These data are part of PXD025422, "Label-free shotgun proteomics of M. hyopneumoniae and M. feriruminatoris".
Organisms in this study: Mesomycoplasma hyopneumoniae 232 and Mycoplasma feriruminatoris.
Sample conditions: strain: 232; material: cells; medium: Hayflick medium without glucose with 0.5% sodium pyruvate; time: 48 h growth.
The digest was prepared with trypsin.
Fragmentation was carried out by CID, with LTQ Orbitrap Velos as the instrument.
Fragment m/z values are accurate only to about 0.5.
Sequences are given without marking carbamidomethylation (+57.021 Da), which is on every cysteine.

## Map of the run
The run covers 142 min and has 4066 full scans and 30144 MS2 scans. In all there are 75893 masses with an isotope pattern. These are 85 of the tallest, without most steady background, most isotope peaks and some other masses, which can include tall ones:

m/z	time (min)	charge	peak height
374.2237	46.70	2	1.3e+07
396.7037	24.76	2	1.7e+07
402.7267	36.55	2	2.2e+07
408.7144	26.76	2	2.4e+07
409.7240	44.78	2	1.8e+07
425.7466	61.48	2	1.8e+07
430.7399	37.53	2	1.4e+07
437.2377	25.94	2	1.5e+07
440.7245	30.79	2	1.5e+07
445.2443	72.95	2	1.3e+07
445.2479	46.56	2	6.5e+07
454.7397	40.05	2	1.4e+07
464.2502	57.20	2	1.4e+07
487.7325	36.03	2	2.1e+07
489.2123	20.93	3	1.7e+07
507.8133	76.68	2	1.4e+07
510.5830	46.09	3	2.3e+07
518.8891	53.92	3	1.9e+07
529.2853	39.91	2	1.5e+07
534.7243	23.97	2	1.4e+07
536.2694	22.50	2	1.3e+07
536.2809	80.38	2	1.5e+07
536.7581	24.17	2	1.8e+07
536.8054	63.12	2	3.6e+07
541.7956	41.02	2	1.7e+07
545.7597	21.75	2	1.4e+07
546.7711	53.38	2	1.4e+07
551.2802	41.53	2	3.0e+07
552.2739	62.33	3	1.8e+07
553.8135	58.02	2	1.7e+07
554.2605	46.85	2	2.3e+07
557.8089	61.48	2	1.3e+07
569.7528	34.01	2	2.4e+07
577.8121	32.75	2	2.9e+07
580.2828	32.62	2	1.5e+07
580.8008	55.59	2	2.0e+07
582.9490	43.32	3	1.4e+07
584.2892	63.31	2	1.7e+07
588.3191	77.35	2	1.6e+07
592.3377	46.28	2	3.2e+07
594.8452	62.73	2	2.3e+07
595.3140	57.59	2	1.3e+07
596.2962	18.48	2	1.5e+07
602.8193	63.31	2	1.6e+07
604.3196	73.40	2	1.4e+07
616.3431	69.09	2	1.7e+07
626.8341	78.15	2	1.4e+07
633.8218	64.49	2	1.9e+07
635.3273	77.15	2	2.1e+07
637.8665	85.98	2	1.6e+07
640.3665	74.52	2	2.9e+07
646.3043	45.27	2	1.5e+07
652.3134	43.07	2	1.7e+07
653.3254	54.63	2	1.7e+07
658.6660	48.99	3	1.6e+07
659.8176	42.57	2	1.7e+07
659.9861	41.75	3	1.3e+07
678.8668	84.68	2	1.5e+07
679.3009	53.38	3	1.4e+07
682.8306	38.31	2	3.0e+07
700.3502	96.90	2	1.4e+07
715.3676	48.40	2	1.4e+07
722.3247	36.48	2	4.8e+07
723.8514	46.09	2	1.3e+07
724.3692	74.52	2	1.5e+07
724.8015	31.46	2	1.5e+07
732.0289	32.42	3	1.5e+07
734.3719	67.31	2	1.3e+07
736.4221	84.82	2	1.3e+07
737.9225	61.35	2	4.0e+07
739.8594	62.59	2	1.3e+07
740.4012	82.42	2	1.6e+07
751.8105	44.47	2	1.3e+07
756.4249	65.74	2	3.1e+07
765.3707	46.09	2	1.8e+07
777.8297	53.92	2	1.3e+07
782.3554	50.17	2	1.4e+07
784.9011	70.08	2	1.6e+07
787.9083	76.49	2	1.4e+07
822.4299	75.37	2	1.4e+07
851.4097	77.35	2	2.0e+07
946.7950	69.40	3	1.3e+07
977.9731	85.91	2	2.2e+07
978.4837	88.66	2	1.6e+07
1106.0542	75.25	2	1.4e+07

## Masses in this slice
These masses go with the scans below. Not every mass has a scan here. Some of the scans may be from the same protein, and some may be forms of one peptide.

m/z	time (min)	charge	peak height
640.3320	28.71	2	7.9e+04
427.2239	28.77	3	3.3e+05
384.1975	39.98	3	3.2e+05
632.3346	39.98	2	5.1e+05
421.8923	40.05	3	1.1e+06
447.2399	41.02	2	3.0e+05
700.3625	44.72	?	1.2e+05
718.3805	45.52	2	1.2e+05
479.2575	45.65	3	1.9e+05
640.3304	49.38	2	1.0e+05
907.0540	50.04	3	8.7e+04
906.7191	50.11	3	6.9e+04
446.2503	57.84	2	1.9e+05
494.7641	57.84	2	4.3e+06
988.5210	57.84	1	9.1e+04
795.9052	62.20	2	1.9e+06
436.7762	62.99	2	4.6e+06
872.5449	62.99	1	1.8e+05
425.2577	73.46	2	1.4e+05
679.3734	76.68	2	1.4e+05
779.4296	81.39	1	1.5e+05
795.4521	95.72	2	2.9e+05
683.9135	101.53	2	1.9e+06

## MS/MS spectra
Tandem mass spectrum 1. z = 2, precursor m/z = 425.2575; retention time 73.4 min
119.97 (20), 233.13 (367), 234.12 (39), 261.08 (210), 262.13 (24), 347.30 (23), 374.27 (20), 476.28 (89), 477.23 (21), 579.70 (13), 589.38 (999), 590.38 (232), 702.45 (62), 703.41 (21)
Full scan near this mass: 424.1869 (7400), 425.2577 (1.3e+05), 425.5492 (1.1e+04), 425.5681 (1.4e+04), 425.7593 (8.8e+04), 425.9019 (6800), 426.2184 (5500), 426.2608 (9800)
Candidate peptides:
#1 FLLESLK - high, 99%
Source protein: DNA polymerase III subunit gamma/tau (dnaX, Q601S8, Mesomycoplasma hyopneumoniae)
What each peak is: y3 (347.30), y4 (476.28), y5 (589.38), y6 (702.45), b2 (261.08), b3 (374.27), b5 (590.38), b6 (703.41), a2 (233.13), y4 M+1 (477.23)

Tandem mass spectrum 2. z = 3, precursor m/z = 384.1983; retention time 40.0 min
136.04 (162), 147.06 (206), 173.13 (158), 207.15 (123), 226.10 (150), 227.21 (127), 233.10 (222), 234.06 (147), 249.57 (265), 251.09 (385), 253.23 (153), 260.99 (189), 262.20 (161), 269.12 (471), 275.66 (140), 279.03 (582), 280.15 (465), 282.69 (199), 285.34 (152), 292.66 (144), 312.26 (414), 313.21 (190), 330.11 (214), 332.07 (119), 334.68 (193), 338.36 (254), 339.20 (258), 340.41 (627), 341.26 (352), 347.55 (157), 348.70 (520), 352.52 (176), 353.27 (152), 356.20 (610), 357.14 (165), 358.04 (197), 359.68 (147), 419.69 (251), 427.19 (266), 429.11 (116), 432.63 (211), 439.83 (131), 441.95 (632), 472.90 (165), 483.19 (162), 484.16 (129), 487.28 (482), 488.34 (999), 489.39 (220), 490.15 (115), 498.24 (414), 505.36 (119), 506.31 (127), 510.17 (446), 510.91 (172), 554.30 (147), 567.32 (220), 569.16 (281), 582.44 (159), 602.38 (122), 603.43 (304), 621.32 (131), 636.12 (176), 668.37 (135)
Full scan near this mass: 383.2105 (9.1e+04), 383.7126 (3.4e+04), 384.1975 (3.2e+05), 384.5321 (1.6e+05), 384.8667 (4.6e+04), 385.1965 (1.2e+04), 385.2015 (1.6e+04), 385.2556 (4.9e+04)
Candidate peptides:
#1 MHLTVAADHR - high, 99%
Source protein: Dihydrolipoamide acetyltransferase (aceF, Q600F2, Mesomycoplasma hyopneumoniae)
What each peak is: y2 (312.26), y3 (427.19), y4 (498.24), y5^2 (285.34), y6 (668.37), y6^2 (334.68), y8^2 (441.95), y9^2 (510.17), b2 (269.12), b4 (483.19), b2-18 (251.09)

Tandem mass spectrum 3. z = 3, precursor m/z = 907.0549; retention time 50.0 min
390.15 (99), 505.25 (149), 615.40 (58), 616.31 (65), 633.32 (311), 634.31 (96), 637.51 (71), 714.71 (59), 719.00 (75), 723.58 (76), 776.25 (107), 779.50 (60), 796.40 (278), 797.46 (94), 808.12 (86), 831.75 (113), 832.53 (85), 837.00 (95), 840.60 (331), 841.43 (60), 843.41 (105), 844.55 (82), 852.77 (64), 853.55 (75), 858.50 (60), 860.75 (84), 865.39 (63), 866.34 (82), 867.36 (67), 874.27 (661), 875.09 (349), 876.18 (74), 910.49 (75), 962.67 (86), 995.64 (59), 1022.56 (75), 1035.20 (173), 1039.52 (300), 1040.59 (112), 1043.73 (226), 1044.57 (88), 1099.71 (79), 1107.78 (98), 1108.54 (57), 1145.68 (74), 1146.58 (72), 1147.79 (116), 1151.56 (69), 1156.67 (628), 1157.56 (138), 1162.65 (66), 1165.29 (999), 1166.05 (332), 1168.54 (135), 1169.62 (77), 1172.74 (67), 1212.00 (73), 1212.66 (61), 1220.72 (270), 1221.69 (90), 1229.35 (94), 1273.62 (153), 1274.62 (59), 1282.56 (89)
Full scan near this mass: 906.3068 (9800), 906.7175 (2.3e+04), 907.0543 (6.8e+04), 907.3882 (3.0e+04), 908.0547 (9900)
Candidate peptides:
#1 NFQPTQHEYQYNEENYQENSR via the M+1 peak - fairly high, 90%
Source protein: Uncharacterized protein (mhp080, Q601X1, Mesomycoplasma hyopneumoniae)
What each peak is: y4 (505.25), y5 (633.32), y6 (796.40), y7 (910.49), y8 (1039.52), y9 (1168.54), y10 (1282.56), y11^2 (723.58), y18^2 (1165.29), b3 (390.15), b7 (853.55), b9 (1145.68), b10 (1273.62), b10^2 (637.51), b11^2 (719.00), b12^2 (776.25), b13^2 (840.60), b16^2 (1043.73), y5-18 (615.40), y5-17 (616.31), y9-17 (1151.56), b17^2 or y17-18^2 (1107.78), y19^2 or b19^2 (1229.35), y5 M+1 (634.31), y6 M+1 (797.46), y8 M+1 (1040.59), y9 M+1 (1169.62), b10 M+1 (1274.62)

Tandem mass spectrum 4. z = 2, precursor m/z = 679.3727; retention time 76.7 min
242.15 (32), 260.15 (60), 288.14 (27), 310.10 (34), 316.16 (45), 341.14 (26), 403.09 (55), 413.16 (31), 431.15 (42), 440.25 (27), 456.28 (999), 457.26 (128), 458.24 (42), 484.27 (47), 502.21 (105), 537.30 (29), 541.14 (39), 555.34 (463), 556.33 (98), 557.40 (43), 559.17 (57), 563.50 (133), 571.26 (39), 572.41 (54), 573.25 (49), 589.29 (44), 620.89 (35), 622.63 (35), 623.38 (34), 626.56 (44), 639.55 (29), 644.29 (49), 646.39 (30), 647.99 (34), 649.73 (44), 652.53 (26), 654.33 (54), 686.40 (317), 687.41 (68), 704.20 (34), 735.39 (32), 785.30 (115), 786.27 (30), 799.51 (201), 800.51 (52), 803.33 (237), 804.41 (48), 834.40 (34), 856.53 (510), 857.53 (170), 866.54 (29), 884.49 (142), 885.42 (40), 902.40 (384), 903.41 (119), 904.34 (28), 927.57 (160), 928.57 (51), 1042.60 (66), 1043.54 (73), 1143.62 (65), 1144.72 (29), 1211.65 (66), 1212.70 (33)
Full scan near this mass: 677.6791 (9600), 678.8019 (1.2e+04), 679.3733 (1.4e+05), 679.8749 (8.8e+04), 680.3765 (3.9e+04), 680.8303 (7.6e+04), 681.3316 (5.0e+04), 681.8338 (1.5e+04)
Candidate peptides:
#1 VDTDAGLMVPVIK - high, 99%
Source protein: Dihydrolipoamide acetyltransferase (aceF, Q600F2, Mesomycoplasma hyopneumoniae)
What each peak is: y2 (260.15), y4 (456.28), y5 (555.34), y6 (686.40), y7 (799.51), y8 (856.53), y9 (927.57), y10 (1042.60), y11 (1143.62), y11^2 (572.41), b3 (316.16), b4 (431.15), b5 (502.21), b6 (559.17), b8 (803.33), b9 (902.40), b12 (1211.65), y2-18 (242.15), y3-18 (341.14), y5-18 (537.30), y11-18^2 (563.50), b4-18 (413.16), b5-18 (484.27), b6-18 (541.14), b7-18 (654.33), b8-18 (785.30), b9-18 (884.49), a3 (288.14), a4 (403.09), a7 (644.29), y4 M+1 (457.26), y5 M+1 (556.33), y6 M+1 (687.41), b8-18 M+1 (786.27), y7 M+1 (800.51), b8 M+1 (804.41), y8 M+1 (857.53), b9-18 M+1 (885.42), b9 M+1 (903.41), y9 M+1 (928.57), y11 M+1 (1144.72), b12 M+1 (1212.70)

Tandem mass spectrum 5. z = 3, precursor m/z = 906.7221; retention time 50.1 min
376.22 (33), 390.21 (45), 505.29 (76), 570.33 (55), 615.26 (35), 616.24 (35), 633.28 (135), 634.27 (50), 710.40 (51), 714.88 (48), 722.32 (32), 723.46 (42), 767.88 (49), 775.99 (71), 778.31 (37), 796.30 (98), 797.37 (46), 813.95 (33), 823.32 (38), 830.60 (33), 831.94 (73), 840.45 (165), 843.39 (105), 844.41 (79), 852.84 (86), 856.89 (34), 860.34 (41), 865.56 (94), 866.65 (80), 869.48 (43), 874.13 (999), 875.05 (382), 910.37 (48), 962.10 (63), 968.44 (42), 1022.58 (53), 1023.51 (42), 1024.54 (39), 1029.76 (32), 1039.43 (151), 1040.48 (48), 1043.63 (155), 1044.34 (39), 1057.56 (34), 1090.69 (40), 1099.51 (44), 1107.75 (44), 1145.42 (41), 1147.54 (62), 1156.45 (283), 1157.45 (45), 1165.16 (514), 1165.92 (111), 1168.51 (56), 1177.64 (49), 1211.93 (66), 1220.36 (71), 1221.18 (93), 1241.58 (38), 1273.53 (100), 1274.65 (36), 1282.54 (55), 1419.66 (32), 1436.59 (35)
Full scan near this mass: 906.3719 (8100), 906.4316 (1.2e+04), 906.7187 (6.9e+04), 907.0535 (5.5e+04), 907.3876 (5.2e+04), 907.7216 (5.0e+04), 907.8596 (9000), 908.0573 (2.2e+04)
Candidate peptides:
#1 NFQPTQHEYQYNEENYQENSR - high, 99%
Source protein: Uncharacterized protein (mhp080, Q601X1, Mesomycoplasma hyopneumoniae)
What each peak is: y3 (376.22), y4 (505.29), y5 (633.28), y6 (796.30), y7 (910.37), y8 (1039.43), y9 (1168.51), y10 (1282.54), y11^2 (723.46), y18^2 (1165.16), b3 (390.21), b9 (1145.42), b10 (1273.53), b11 (1436.59), b12^2 (775.99), b13^2 (840.45), b15^2 (962.10), b16^2 (1043.63), y5-18 (615.26), b5-18 (570.33), y18-17^2 or y18-18^2 (1156.45), y5 M+1 (634.27), y6 M+1 (797.37), y8 M+1 (1040.48), b10 M+1 (1274.65)

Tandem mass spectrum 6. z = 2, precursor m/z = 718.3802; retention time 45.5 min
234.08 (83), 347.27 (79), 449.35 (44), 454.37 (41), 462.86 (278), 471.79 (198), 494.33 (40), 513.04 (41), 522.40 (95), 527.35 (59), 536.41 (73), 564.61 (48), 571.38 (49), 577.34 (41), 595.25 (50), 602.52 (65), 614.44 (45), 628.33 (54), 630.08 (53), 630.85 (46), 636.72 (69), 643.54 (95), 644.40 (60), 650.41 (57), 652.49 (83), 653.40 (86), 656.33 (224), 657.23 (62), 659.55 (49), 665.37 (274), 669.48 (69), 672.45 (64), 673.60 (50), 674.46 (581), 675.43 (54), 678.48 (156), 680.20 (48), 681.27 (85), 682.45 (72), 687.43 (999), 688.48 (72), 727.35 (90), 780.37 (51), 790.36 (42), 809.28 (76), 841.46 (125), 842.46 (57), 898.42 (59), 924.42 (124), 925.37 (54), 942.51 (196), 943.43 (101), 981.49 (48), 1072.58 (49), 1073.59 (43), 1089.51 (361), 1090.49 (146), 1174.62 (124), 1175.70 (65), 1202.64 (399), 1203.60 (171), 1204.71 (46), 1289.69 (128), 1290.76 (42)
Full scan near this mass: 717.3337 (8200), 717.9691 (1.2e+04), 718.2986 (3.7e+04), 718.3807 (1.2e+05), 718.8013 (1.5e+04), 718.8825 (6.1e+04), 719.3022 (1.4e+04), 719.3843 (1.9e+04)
Candidate peptides:
#1 RIQEEANTFISK - high, 99%
Source protein: Uncharacterized protein (mhp080, Q601X1, Mesomycoplasma hyopneumoniae)
What each peak is: y2 (234.08), y3 (347.27), y4 (494.33), y5 (595.25), y7 (780.37), b4 (527.35), b5 (656.33), b6 (727.35), b7 (841.46), b8 (942.51), b8^2 (471.79), b9 (1089.51), b10 (1202.64), b11 (1289.69), y5-18 (577.34), b8-18 (924.42), b8-18^2 (462.86), b9-17 (1072.58), a5 (628.33), a10 (1174.62), b5 M+1 (657.23), b7 M+1 (842.46), b8 M+1 (943.43), b9 M+1 (1090.49), b10 M+1 (1203.60), b11 M+1 (1290.76)

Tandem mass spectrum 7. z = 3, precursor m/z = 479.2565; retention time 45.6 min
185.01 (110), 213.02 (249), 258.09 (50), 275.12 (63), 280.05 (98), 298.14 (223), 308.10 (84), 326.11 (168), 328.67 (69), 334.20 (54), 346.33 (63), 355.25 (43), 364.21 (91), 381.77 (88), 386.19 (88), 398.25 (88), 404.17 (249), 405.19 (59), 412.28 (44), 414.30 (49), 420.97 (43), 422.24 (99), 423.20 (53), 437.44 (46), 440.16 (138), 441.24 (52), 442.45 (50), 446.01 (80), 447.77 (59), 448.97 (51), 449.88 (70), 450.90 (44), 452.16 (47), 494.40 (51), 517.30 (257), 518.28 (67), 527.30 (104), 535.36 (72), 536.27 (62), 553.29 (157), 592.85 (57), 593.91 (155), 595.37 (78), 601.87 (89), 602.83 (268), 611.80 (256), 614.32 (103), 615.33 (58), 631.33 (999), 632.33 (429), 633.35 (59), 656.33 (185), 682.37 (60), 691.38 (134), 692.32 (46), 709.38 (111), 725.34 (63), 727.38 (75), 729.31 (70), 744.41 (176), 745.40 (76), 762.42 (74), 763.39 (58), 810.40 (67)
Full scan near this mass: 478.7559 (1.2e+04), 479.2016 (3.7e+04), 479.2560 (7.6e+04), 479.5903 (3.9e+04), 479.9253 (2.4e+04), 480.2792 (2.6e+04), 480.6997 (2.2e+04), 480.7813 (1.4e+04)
Same neutral mass as scan 6, in a different charge state and at about the same time. The peaks in common include scan 6's b4, b5, b6, y4 and y5.
Candidate peptides:
#1 RIQEEANTFISK - high, 99%
Source protein: Uncharacterized protein (mhp080, Q601X1, Mesomycoplasma hyopneumoniae)
What each peak is: y4 (494.40), y5 (595.37), y5^2 (298.14), y6 (709.38), b3 (398.25), b4 (527.30), b5 (656.33), b6 (727.38), b6^2 (364.21), b10^2 (601.87), y11-18^2 (631.33)

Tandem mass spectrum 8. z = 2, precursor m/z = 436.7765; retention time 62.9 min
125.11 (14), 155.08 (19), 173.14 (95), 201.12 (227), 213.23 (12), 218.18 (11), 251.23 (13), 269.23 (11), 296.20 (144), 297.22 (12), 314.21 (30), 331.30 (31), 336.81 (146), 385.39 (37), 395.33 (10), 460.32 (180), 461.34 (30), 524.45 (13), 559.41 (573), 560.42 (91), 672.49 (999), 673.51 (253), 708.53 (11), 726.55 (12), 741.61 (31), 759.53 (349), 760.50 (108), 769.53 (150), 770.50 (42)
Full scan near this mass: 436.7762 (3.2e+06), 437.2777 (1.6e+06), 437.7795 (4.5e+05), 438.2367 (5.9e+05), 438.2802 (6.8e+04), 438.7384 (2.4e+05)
Candidate peptides:
#1 LSIVEIAK - high, 99%
Source protein: Dihydrolipoamide acetyltransferase (aceF, Q600F2, Mesomycoplasma hyopneumoniae)
What each peak is: y2 (218.18), y3 (331.30), y4 (460.32), y5 (559.41), y6 (672.49), y6^2 (336.81), y7 (759.53), b2 (201.12), y7-18 (741.61), b3-18 (296.20), b4-18 (395.33), b7-18 (708.53), a2 (173.14), a4 (385.39), y4 M+1 (461.34), y5 M+1 (560.42), y6 M+1 (673.51), y7 M+1 (760.50)

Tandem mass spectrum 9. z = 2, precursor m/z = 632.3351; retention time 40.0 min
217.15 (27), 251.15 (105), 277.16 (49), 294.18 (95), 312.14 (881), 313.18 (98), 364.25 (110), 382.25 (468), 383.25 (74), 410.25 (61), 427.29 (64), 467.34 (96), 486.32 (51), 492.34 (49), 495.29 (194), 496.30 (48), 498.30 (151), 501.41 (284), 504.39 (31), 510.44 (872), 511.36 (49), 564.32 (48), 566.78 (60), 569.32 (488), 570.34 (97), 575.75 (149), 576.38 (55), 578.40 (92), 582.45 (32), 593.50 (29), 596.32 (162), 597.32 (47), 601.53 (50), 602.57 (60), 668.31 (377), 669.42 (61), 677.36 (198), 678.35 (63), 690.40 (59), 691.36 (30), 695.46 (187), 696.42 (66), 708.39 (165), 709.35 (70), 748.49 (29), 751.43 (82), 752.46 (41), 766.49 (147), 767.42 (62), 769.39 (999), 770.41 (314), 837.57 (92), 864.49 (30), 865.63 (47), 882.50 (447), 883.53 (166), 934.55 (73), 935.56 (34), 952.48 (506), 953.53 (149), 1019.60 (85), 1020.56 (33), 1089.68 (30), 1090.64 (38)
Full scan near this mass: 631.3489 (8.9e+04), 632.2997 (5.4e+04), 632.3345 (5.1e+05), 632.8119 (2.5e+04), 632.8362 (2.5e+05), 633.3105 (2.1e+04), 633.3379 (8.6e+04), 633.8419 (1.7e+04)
Against scan 2, the neutral mass is about 113.08 Da heavier. The two peak together, so the shorter may have broken off the longer in the ion source. The peaks in common include scan 2's y2, y3, y4, y6 and y9^2. Shifted by that mass: scan 2's b2 to 382.25 (b3 here), b4 to 596.32 (b5 here).
Candidate peptides:
#1 IMHLTVAADHR - high, 99%
Source protein: Dihydrolipoamide acetyltransferase (aceF, Q600F2, Mesomycoplasma hyopneumoniae)
What each peak is: y2 (312.14), y3 (427.29), y4 (498.30), y5 (569.32), y6 (668.31), y7 (769.39), y8 (882.50), y9 (1019.60), y9^2 (510.44), y10^2 (575.75), b3 (382.25), b4 (495.29), b5 (596.32), b6 (695.46), b7 (766.49), b8 (837.57), b9 (952.48), b10 (1089.68), y2-18 (294.18), y7-18 (751.43), y8-18 (864.49), y9-18^2 (501.41), b3-18 (364.25), b5-18 (578.40), b6-18 (677.36), b7-18 (748.49), b9-18 (934.55), a2 (217.15), a4 (467.34), b3 M+1 (383.25), b4 M+1 (496.30), y5 M+1 (570.34), b5 M+1 (597.32), y6 M+1 (669.42), b6-18 M+1 (678.35), b6 M+1 (696.42), b7 M+1 (767.42), y7 M+1 (770.41), y8 M+1 (883.53), b9-18 M+1 (935.56), b9 M+1 (953.53), y9 M+1 (1020.56)

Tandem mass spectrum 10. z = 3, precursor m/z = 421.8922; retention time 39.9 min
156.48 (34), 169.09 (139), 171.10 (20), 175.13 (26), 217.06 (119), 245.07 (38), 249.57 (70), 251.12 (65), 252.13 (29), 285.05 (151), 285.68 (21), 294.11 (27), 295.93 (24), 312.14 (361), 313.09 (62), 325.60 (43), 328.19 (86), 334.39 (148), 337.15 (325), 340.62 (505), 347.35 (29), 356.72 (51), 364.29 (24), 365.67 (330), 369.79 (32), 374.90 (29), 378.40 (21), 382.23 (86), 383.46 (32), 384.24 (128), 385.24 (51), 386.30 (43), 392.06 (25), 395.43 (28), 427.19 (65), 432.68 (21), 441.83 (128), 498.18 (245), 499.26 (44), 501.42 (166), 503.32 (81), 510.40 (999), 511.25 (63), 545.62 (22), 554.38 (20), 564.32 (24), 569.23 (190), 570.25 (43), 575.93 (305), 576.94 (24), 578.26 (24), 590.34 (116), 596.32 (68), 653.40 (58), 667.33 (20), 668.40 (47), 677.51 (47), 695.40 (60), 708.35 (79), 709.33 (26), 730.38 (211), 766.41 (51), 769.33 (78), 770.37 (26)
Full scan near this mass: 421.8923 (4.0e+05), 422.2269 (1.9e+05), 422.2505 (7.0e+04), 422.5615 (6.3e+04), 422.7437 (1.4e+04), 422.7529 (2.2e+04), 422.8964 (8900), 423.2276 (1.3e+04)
Same neutral mass as scan 9, in a different charge state and at about the same time. The peaks in common include that scan's y2, y3, y4, y5, y6, y7, y9^2 and y10^2.
Candidate peptides:
#1 IMHLTVAADHR - high, 99%
Source protein: Dihydrolipoamide acetyltransferase (aceF, Q600F2, Mesomycoplasma hyopneumoniae)
What each peak is: y1 (175.13), y2 (312.14), y3 (427.19), y4 (498.18), y5 (569.23), y5^2 (285.05), y6 (668.40), y7 (769.33), y8^2 (441.83), y9^2 (510.40), y9^3 (340.62), y10^2 (575.93), b2 (245.07), b3 (382.23), b5 (596.32), b6 (695.40), b7 (766.41), y9-18^2 (501.42), b5-18 (578.26), a2 (217.06), y4 M+1 (499.26), y5 M+1 (570.25), y7 M+1 (770.37)

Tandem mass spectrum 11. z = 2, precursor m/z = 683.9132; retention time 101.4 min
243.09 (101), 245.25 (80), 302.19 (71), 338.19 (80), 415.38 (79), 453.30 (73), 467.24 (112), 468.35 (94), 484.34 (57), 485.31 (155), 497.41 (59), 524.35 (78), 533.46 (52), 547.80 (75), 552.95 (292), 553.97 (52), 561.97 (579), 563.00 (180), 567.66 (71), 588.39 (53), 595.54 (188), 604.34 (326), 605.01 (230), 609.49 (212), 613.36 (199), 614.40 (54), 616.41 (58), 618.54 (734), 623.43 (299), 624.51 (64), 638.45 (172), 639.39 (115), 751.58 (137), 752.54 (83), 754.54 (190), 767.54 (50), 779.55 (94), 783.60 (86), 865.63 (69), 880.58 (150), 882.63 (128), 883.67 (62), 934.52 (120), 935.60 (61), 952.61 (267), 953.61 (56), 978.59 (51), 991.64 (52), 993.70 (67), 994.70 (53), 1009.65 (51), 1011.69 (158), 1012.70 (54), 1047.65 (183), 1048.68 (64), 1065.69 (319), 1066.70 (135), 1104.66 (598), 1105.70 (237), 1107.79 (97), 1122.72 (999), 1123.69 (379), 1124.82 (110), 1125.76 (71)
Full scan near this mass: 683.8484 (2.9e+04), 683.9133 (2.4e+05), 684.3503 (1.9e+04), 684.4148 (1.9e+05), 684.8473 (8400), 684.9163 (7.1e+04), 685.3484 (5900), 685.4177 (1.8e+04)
Candidate peptides:
#1 ELLEKPEILGIL - high, 99%
Source protein: Dihydrolipoamide acetyltransferase (aceF, Q600F2, Mesomycoplasma hyopneumoniae)
What each peak is: y2 (245.25), y3 (302.19), y4 (415.38), y7 (754.54), y8 (882.63), y9 (1011.69), b2 (243.09), b4 (485.31), b5 (613.36), b8 (952.61), b9 (1065.69), b10 (1122.72), b10^2 (561.97), b11^2 (618.54), y8-17 (865.63), y9-18 (993.70), y9-18^2 (497.41), y10-17 (1107.79), b3-18 (338.19), b4-18 (467.24), b5-18 (595.54), b8-18 (934.52), b9-18 (1047.65), b10-18 (1104.66), b5 M+1 (614.40), y8 M+1 (883.67), b8 M+1 (953.61), y9 M+1 (1012.70), b9 M+1 (1066.70), b10 M+1 (1123.69)

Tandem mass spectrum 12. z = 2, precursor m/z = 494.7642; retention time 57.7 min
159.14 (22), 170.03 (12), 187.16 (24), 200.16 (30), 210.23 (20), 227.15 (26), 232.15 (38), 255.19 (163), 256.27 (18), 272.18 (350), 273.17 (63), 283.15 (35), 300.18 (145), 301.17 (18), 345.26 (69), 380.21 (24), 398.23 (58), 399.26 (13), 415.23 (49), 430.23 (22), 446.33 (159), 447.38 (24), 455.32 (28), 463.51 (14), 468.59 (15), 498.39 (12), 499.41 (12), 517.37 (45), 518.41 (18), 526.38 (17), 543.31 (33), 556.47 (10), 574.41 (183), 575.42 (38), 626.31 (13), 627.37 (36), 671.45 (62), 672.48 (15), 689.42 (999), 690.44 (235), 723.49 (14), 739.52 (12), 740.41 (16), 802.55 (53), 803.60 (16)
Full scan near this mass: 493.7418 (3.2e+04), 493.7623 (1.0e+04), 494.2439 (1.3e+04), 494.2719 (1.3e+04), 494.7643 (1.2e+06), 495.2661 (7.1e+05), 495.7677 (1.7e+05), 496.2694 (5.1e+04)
Candidate peptides:
#1 WIDGATIGR - high, 99%
Source protein: Dihydrolipoamide acetyltransferase (aceF, Q600F2, Mesomycoplasma hyopneumoniae)
What each peak is: y2 (232.15), y3 (345.26), y4 (446.33), y5 (517.37), y6 (574.41), y7 (689.42), y8 (802.55), b2 (300.18), b3 (415.23), b5 (543.31), y7-18 (671.45), b2-17 (283.15), b3-17 (398.23), b6-17 (627.37), a2 (272.18), b3-17 M+1 (399.26), y4 M+1 (447.38), y5 M+1 (518.41), y6 M+1 (575.42), y7 M+1 (690.44), y8 M+1 (803.60)

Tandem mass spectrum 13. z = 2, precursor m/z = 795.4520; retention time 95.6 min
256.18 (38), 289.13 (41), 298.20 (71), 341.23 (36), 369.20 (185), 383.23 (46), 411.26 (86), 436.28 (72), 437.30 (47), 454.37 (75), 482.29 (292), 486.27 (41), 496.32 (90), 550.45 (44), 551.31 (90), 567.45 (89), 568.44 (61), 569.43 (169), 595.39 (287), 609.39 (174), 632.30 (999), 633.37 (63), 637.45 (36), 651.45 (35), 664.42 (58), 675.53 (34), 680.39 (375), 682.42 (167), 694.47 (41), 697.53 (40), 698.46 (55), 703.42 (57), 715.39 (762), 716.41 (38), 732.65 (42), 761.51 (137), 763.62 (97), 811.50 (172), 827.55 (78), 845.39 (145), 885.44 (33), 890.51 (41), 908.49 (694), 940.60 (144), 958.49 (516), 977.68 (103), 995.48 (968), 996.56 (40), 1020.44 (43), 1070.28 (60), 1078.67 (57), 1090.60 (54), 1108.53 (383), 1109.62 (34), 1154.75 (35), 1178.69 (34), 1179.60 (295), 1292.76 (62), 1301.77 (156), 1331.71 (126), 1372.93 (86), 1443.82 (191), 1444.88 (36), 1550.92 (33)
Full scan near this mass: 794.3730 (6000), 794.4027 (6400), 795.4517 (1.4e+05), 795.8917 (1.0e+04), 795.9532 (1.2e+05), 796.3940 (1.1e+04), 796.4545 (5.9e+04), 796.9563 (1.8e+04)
Candidate peptides:
#1 AILIALSEFPVM[+15.9949]AAK - high, 99%
Source protein: Dihydrolipoamide acetyltransferase (aceF, Q600F2, Mesomycoplasma hyopneumoniae)
What each peak is: y3 (289.13), y4 (436.28), y6 (632.30), y8 (908.49), y9 (995.48), y10 (1108.53), y11 (1179.60), y12 (1292.76), y13^2 (703.42), b3 (298.20), b4 (411.26), b5 (482.29), b6 (595.39), b7 (682.42), b8 (811.50), b9 (958.49), b11 (1154.75), b12 (1301.77), b13 (1372.93), b14 (1443.82), y8-18 (890.51), y10-18 (1090.60), b7-18 (664.42), b9-18 (940.60), a4 (383.23), a5 (454.37), a6 (567.45), y6 M+1 (633.37), y9 M+1 (996.56), y10 M+1 (1109.62), b14 M+1 (1444.88)

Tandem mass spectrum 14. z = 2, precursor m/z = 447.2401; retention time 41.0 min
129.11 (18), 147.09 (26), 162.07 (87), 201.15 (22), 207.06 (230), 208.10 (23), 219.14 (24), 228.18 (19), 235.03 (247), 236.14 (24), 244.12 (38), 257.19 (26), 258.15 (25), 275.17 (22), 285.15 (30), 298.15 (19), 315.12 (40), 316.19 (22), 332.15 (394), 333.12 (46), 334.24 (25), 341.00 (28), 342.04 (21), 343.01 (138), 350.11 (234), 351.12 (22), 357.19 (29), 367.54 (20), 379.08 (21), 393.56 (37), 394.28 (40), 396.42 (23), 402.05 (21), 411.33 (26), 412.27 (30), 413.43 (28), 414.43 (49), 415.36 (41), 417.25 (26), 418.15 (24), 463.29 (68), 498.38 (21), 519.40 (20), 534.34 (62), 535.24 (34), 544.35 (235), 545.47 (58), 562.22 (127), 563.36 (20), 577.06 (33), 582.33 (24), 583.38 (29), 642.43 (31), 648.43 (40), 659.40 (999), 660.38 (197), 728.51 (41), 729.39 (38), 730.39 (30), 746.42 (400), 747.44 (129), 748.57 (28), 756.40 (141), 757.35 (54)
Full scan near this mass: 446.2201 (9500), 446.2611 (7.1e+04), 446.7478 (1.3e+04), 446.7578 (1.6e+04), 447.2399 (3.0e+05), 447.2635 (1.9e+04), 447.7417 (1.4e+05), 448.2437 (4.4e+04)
Candidate peptides:
#1 FSDIVGQK - high, 99%
Source protein: DNA polymerase III subunit gamma/tau (dnaX, Q601S8, Mesomycoplasma hyopneumoniae)
What each peak is: y1 (147.09), y2 (275.17), y3 (332.15), y5 (544.35), y6 (659.40), y7 (746.42), b2 (235.03), b3 (350.11), b4 (463.29), b5 (562.22), y1-18 (129.11), y2-18 (257.19), y3-17 (315.12), a2 (207.06), b3 M+1 (351.12), y5 M+1 (545.47), b5 M+1 (563.36), y6 M+1 (660.38)

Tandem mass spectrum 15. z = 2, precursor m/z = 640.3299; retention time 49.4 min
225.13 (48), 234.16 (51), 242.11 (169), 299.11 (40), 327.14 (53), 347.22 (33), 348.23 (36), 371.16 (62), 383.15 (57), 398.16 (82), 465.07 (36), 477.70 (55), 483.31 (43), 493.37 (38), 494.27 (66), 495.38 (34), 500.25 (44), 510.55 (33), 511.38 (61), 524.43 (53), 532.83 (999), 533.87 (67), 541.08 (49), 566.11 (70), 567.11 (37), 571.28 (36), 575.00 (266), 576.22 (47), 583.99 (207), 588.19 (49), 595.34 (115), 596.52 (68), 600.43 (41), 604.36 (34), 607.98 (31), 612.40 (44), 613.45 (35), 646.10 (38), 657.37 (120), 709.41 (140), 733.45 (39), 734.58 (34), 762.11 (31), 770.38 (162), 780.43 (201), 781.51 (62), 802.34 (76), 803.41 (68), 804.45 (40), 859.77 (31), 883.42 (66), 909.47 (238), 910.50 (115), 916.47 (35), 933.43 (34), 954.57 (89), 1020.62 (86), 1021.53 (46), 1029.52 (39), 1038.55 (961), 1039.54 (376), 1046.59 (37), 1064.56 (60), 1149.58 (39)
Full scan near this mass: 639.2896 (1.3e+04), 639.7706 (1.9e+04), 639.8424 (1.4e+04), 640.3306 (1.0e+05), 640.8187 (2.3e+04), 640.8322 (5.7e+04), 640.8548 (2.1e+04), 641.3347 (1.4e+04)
Relative to scan 6, the neutral mass is about 156.10 Da lighter. Recurring here: that scan's y2, y3, y4, y5 and y7. Shifted by that mass: scan 6's b4 to 371.16 (b3 here), b5 to 500.25 (b4 here), b6 to 571.28 (b5 here), b9 to 933.43 (b8 here), b10 to 1046.59 (b9 here).
Candidate peptides:
#1 IQEEANTFISK - high, 99%
Source protein: Uncharacterized protein (mhp080, Q601X1, Mesomycoplasma hyopneumoniae)
What each peak is: y2 (234.16), y3 (347.22), y4 (494.27), y5 (595.34), y6 (709.41), y7 (780.43), y8 (909.47), y9 (1038.55), y10^2 (583.99), b2 (242.11), b3 (371.16), b4 (500.25), b5 (571.28), b8 (933.43), b9 (1046.59), y10-17 (1149.58), y10-18^2 (575.00), b2-17 (225.13), b4-17 (483.31), b8-17 (916.47), b9-17 (1029.52), a6 (657.37), y7 M+1 (781.51), y8 M+1 (910.50), y9 M+1 (1039.54)

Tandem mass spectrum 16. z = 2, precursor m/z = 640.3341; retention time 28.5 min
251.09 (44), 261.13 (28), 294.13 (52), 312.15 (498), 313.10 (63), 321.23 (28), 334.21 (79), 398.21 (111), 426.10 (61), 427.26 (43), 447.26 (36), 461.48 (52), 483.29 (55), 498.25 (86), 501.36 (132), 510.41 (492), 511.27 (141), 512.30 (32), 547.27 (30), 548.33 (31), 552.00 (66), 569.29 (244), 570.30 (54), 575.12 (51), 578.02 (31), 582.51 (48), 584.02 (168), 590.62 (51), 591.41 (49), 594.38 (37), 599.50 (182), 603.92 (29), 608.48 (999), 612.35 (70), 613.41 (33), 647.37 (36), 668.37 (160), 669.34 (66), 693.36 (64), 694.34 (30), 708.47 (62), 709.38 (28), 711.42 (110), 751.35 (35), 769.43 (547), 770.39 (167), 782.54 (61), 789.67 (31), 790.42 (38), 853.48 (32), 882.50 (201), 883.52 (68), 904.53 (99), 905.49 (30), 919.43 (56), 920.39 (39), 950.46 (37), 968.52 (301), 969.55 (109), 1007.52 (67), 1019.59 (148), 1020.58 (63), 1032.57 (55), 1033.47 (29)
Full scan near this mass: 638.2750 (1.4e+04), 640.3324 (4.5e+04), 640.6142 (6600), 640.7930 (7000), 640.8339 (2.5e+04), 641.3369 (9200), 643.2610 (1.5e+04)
Against scan 9, the neutral mass is about 16.00 Da heavier. Recurring here: that scan's y2, y4, y5, y6, y7, y8, y9 and y9^2. Shifted by that mass: that scan's b3 to 398.21, b4 to 511.27, b5 to 612.35, b6 to 711.42, b7 to 782.54.
Candidate peptides:
#1 IM[+15.9949]HLTVAADHR - high, 99%
Source protein: Dihydrolipoamide acetyltransferase (aceF, Q600F2, Mesomycoplasma hyopneumoniae)
What each peak is: y2 (312.15), y4 (498.25), y5 (569.29), y6 (668.37), y7 (769.43), y8 (882.50), y9 (1019.59), y9^2 (510.41), y10^2 (584.02), b2 (261.13), b3 (398.21), b4 (511.27), b5 (612.35), b6 (711.42), b7 (782.54), b8 (853.48), b9 (968.52), y7-18 (751.35), y9-18^2 (501.36), b5-18 (594.38), b6-18 (693.36), b9-18 (950.46), a4 (483.29), b4 M+1 (512.30), y5 M+1 (570.30), b5 M+1 (613.41), y6 M+1 (669.34), b6-18 M+1 (694.34), y7 M+1 (770.39), y8 M+1 (883.52), b9 M+1 (969.55), y9 M+1 (1020.58)

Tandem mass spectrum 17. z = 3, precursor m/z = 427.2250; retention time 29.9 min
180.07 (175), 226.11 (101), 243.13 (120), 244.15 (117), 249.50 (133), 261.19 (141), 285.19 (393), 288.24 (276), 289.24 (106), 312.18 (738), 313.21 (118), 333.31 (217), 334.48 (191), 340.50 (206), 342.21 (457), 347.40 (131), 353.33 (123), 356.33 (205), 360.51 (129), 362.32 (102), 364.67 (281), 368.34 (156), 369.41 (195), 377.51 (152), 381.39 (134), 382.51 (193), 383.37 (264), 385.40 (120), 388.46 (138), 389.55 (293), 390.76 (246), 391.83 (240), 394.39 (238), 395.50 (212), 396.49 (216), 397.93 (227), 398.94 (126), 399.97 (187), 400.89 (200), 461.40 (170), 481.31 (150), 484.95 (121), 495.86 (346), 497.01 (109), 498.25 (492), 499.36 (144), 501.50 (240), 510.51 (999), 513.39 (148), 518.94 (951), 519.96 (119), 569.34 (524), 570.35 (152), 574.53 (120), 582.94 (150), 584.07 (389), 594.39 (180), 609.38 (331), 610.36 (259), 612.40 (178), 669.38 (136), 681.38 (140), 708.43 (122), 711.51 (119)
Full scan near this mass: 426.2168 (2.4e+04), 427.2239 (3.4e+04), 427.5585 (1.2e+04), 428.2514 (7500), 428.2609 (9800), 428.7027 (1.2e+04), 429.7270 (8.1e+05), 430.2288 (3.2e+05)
Same neutral mass as scan 16, at another charge. Shared peaks include scan 16's b2, b5, b6, y2, y4, y5, y9^2 and y10^2.
Candidate peptides:
#1 IM[+15.9949]HLTVAADHR - high, 99%
Source protein: Dihydrolipoamide acetyltransferase (aceF, Q600F2, Mesomycoplasma hyopneumoniae)
What each peak is: y2 (312.18), y4 (498.25), y5 (569.34), y5^2 (285.19), y7^2 (385.40), y9^2 (510.51), y10^2 (584.07), b2 (261.19), b5 (612.40), b6 (711.51), b6^2 (356.33), b9^2 (484.95), b2-18 (243.13), y4 M+1 (499.36), y5 M+1 (570.35)

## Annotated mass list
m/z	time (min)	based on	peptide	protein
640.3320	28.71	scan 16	IM[+15.9949]HLTVAADHR	aceF
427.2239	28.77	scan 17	IM[+15.9949]HLTVAADHR	aceF
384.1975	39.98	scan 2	MHLTVAADHR	aceF
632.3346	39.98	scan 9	IMHLTVAADHR	aceF
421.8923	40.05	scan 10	IMHLTVAADHR	aceF
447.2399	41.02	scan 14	FSDIVGQK	dnaX
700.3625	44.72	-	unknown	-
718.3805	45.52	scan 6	RIQEEANTFISK	mhp080
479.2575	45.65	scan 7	RIQEEANTFISK	mhp080
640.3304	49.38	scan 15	IQEEANTFISK	mhp080
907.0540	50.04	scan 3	NFQPTQHEYQYNEENYQENSR via the M+1 peak	mhp080
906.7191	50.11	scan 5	NFQPTQHEYQYNEENYQENSR	mhp080
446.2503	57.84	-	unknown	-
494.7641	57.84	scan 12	WIDGATIGR	aceF
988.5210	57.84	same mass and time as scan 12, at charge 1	WIDGATIGR	aceF
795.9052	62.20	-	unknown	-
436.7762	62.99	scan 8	LSIVEIAK	aceF
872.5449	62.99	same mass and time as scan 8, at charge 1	LSIVEIAK	aceF
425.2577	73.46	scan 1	FLLESLK	dnaX
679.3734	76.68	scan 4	VDTDAGLMVPVIK	aceF
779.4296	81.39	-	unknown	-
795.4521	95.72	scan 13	AILIALSEFPVM[+15.9949]AAK	aceF
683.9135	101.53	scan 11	ELLEKPEILGIL	aceF

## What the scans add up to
- Scans 1 and 14: 2 peptides of DNA polymerase III subunit gamma/tau (dnaX, Q601S8, Mesomycoplasma hyopneumoniae). These scans cover residues 24-38 of its 726 residues.
- Scans 2, 4, 8, 9, 10, 11, 12, 13, 16 and 17: 7 peptides of Dihydrolipoamide acetyltransferase (aceF, Q600F2, Mesomycoplasma hyopneumoniae). These scans cover residues 141-155, 175-187, 192-199, 269-288 and 295-306 of its 306 residues.
- Scans 3, 5, 6, 7 and 15: 3 peptides of Uncharacterized protein (mhp080, Q601X1, Mesomycoplasma hyopneumoniae). These scans cover residues 48-68 and 97-108 of its 332 residues.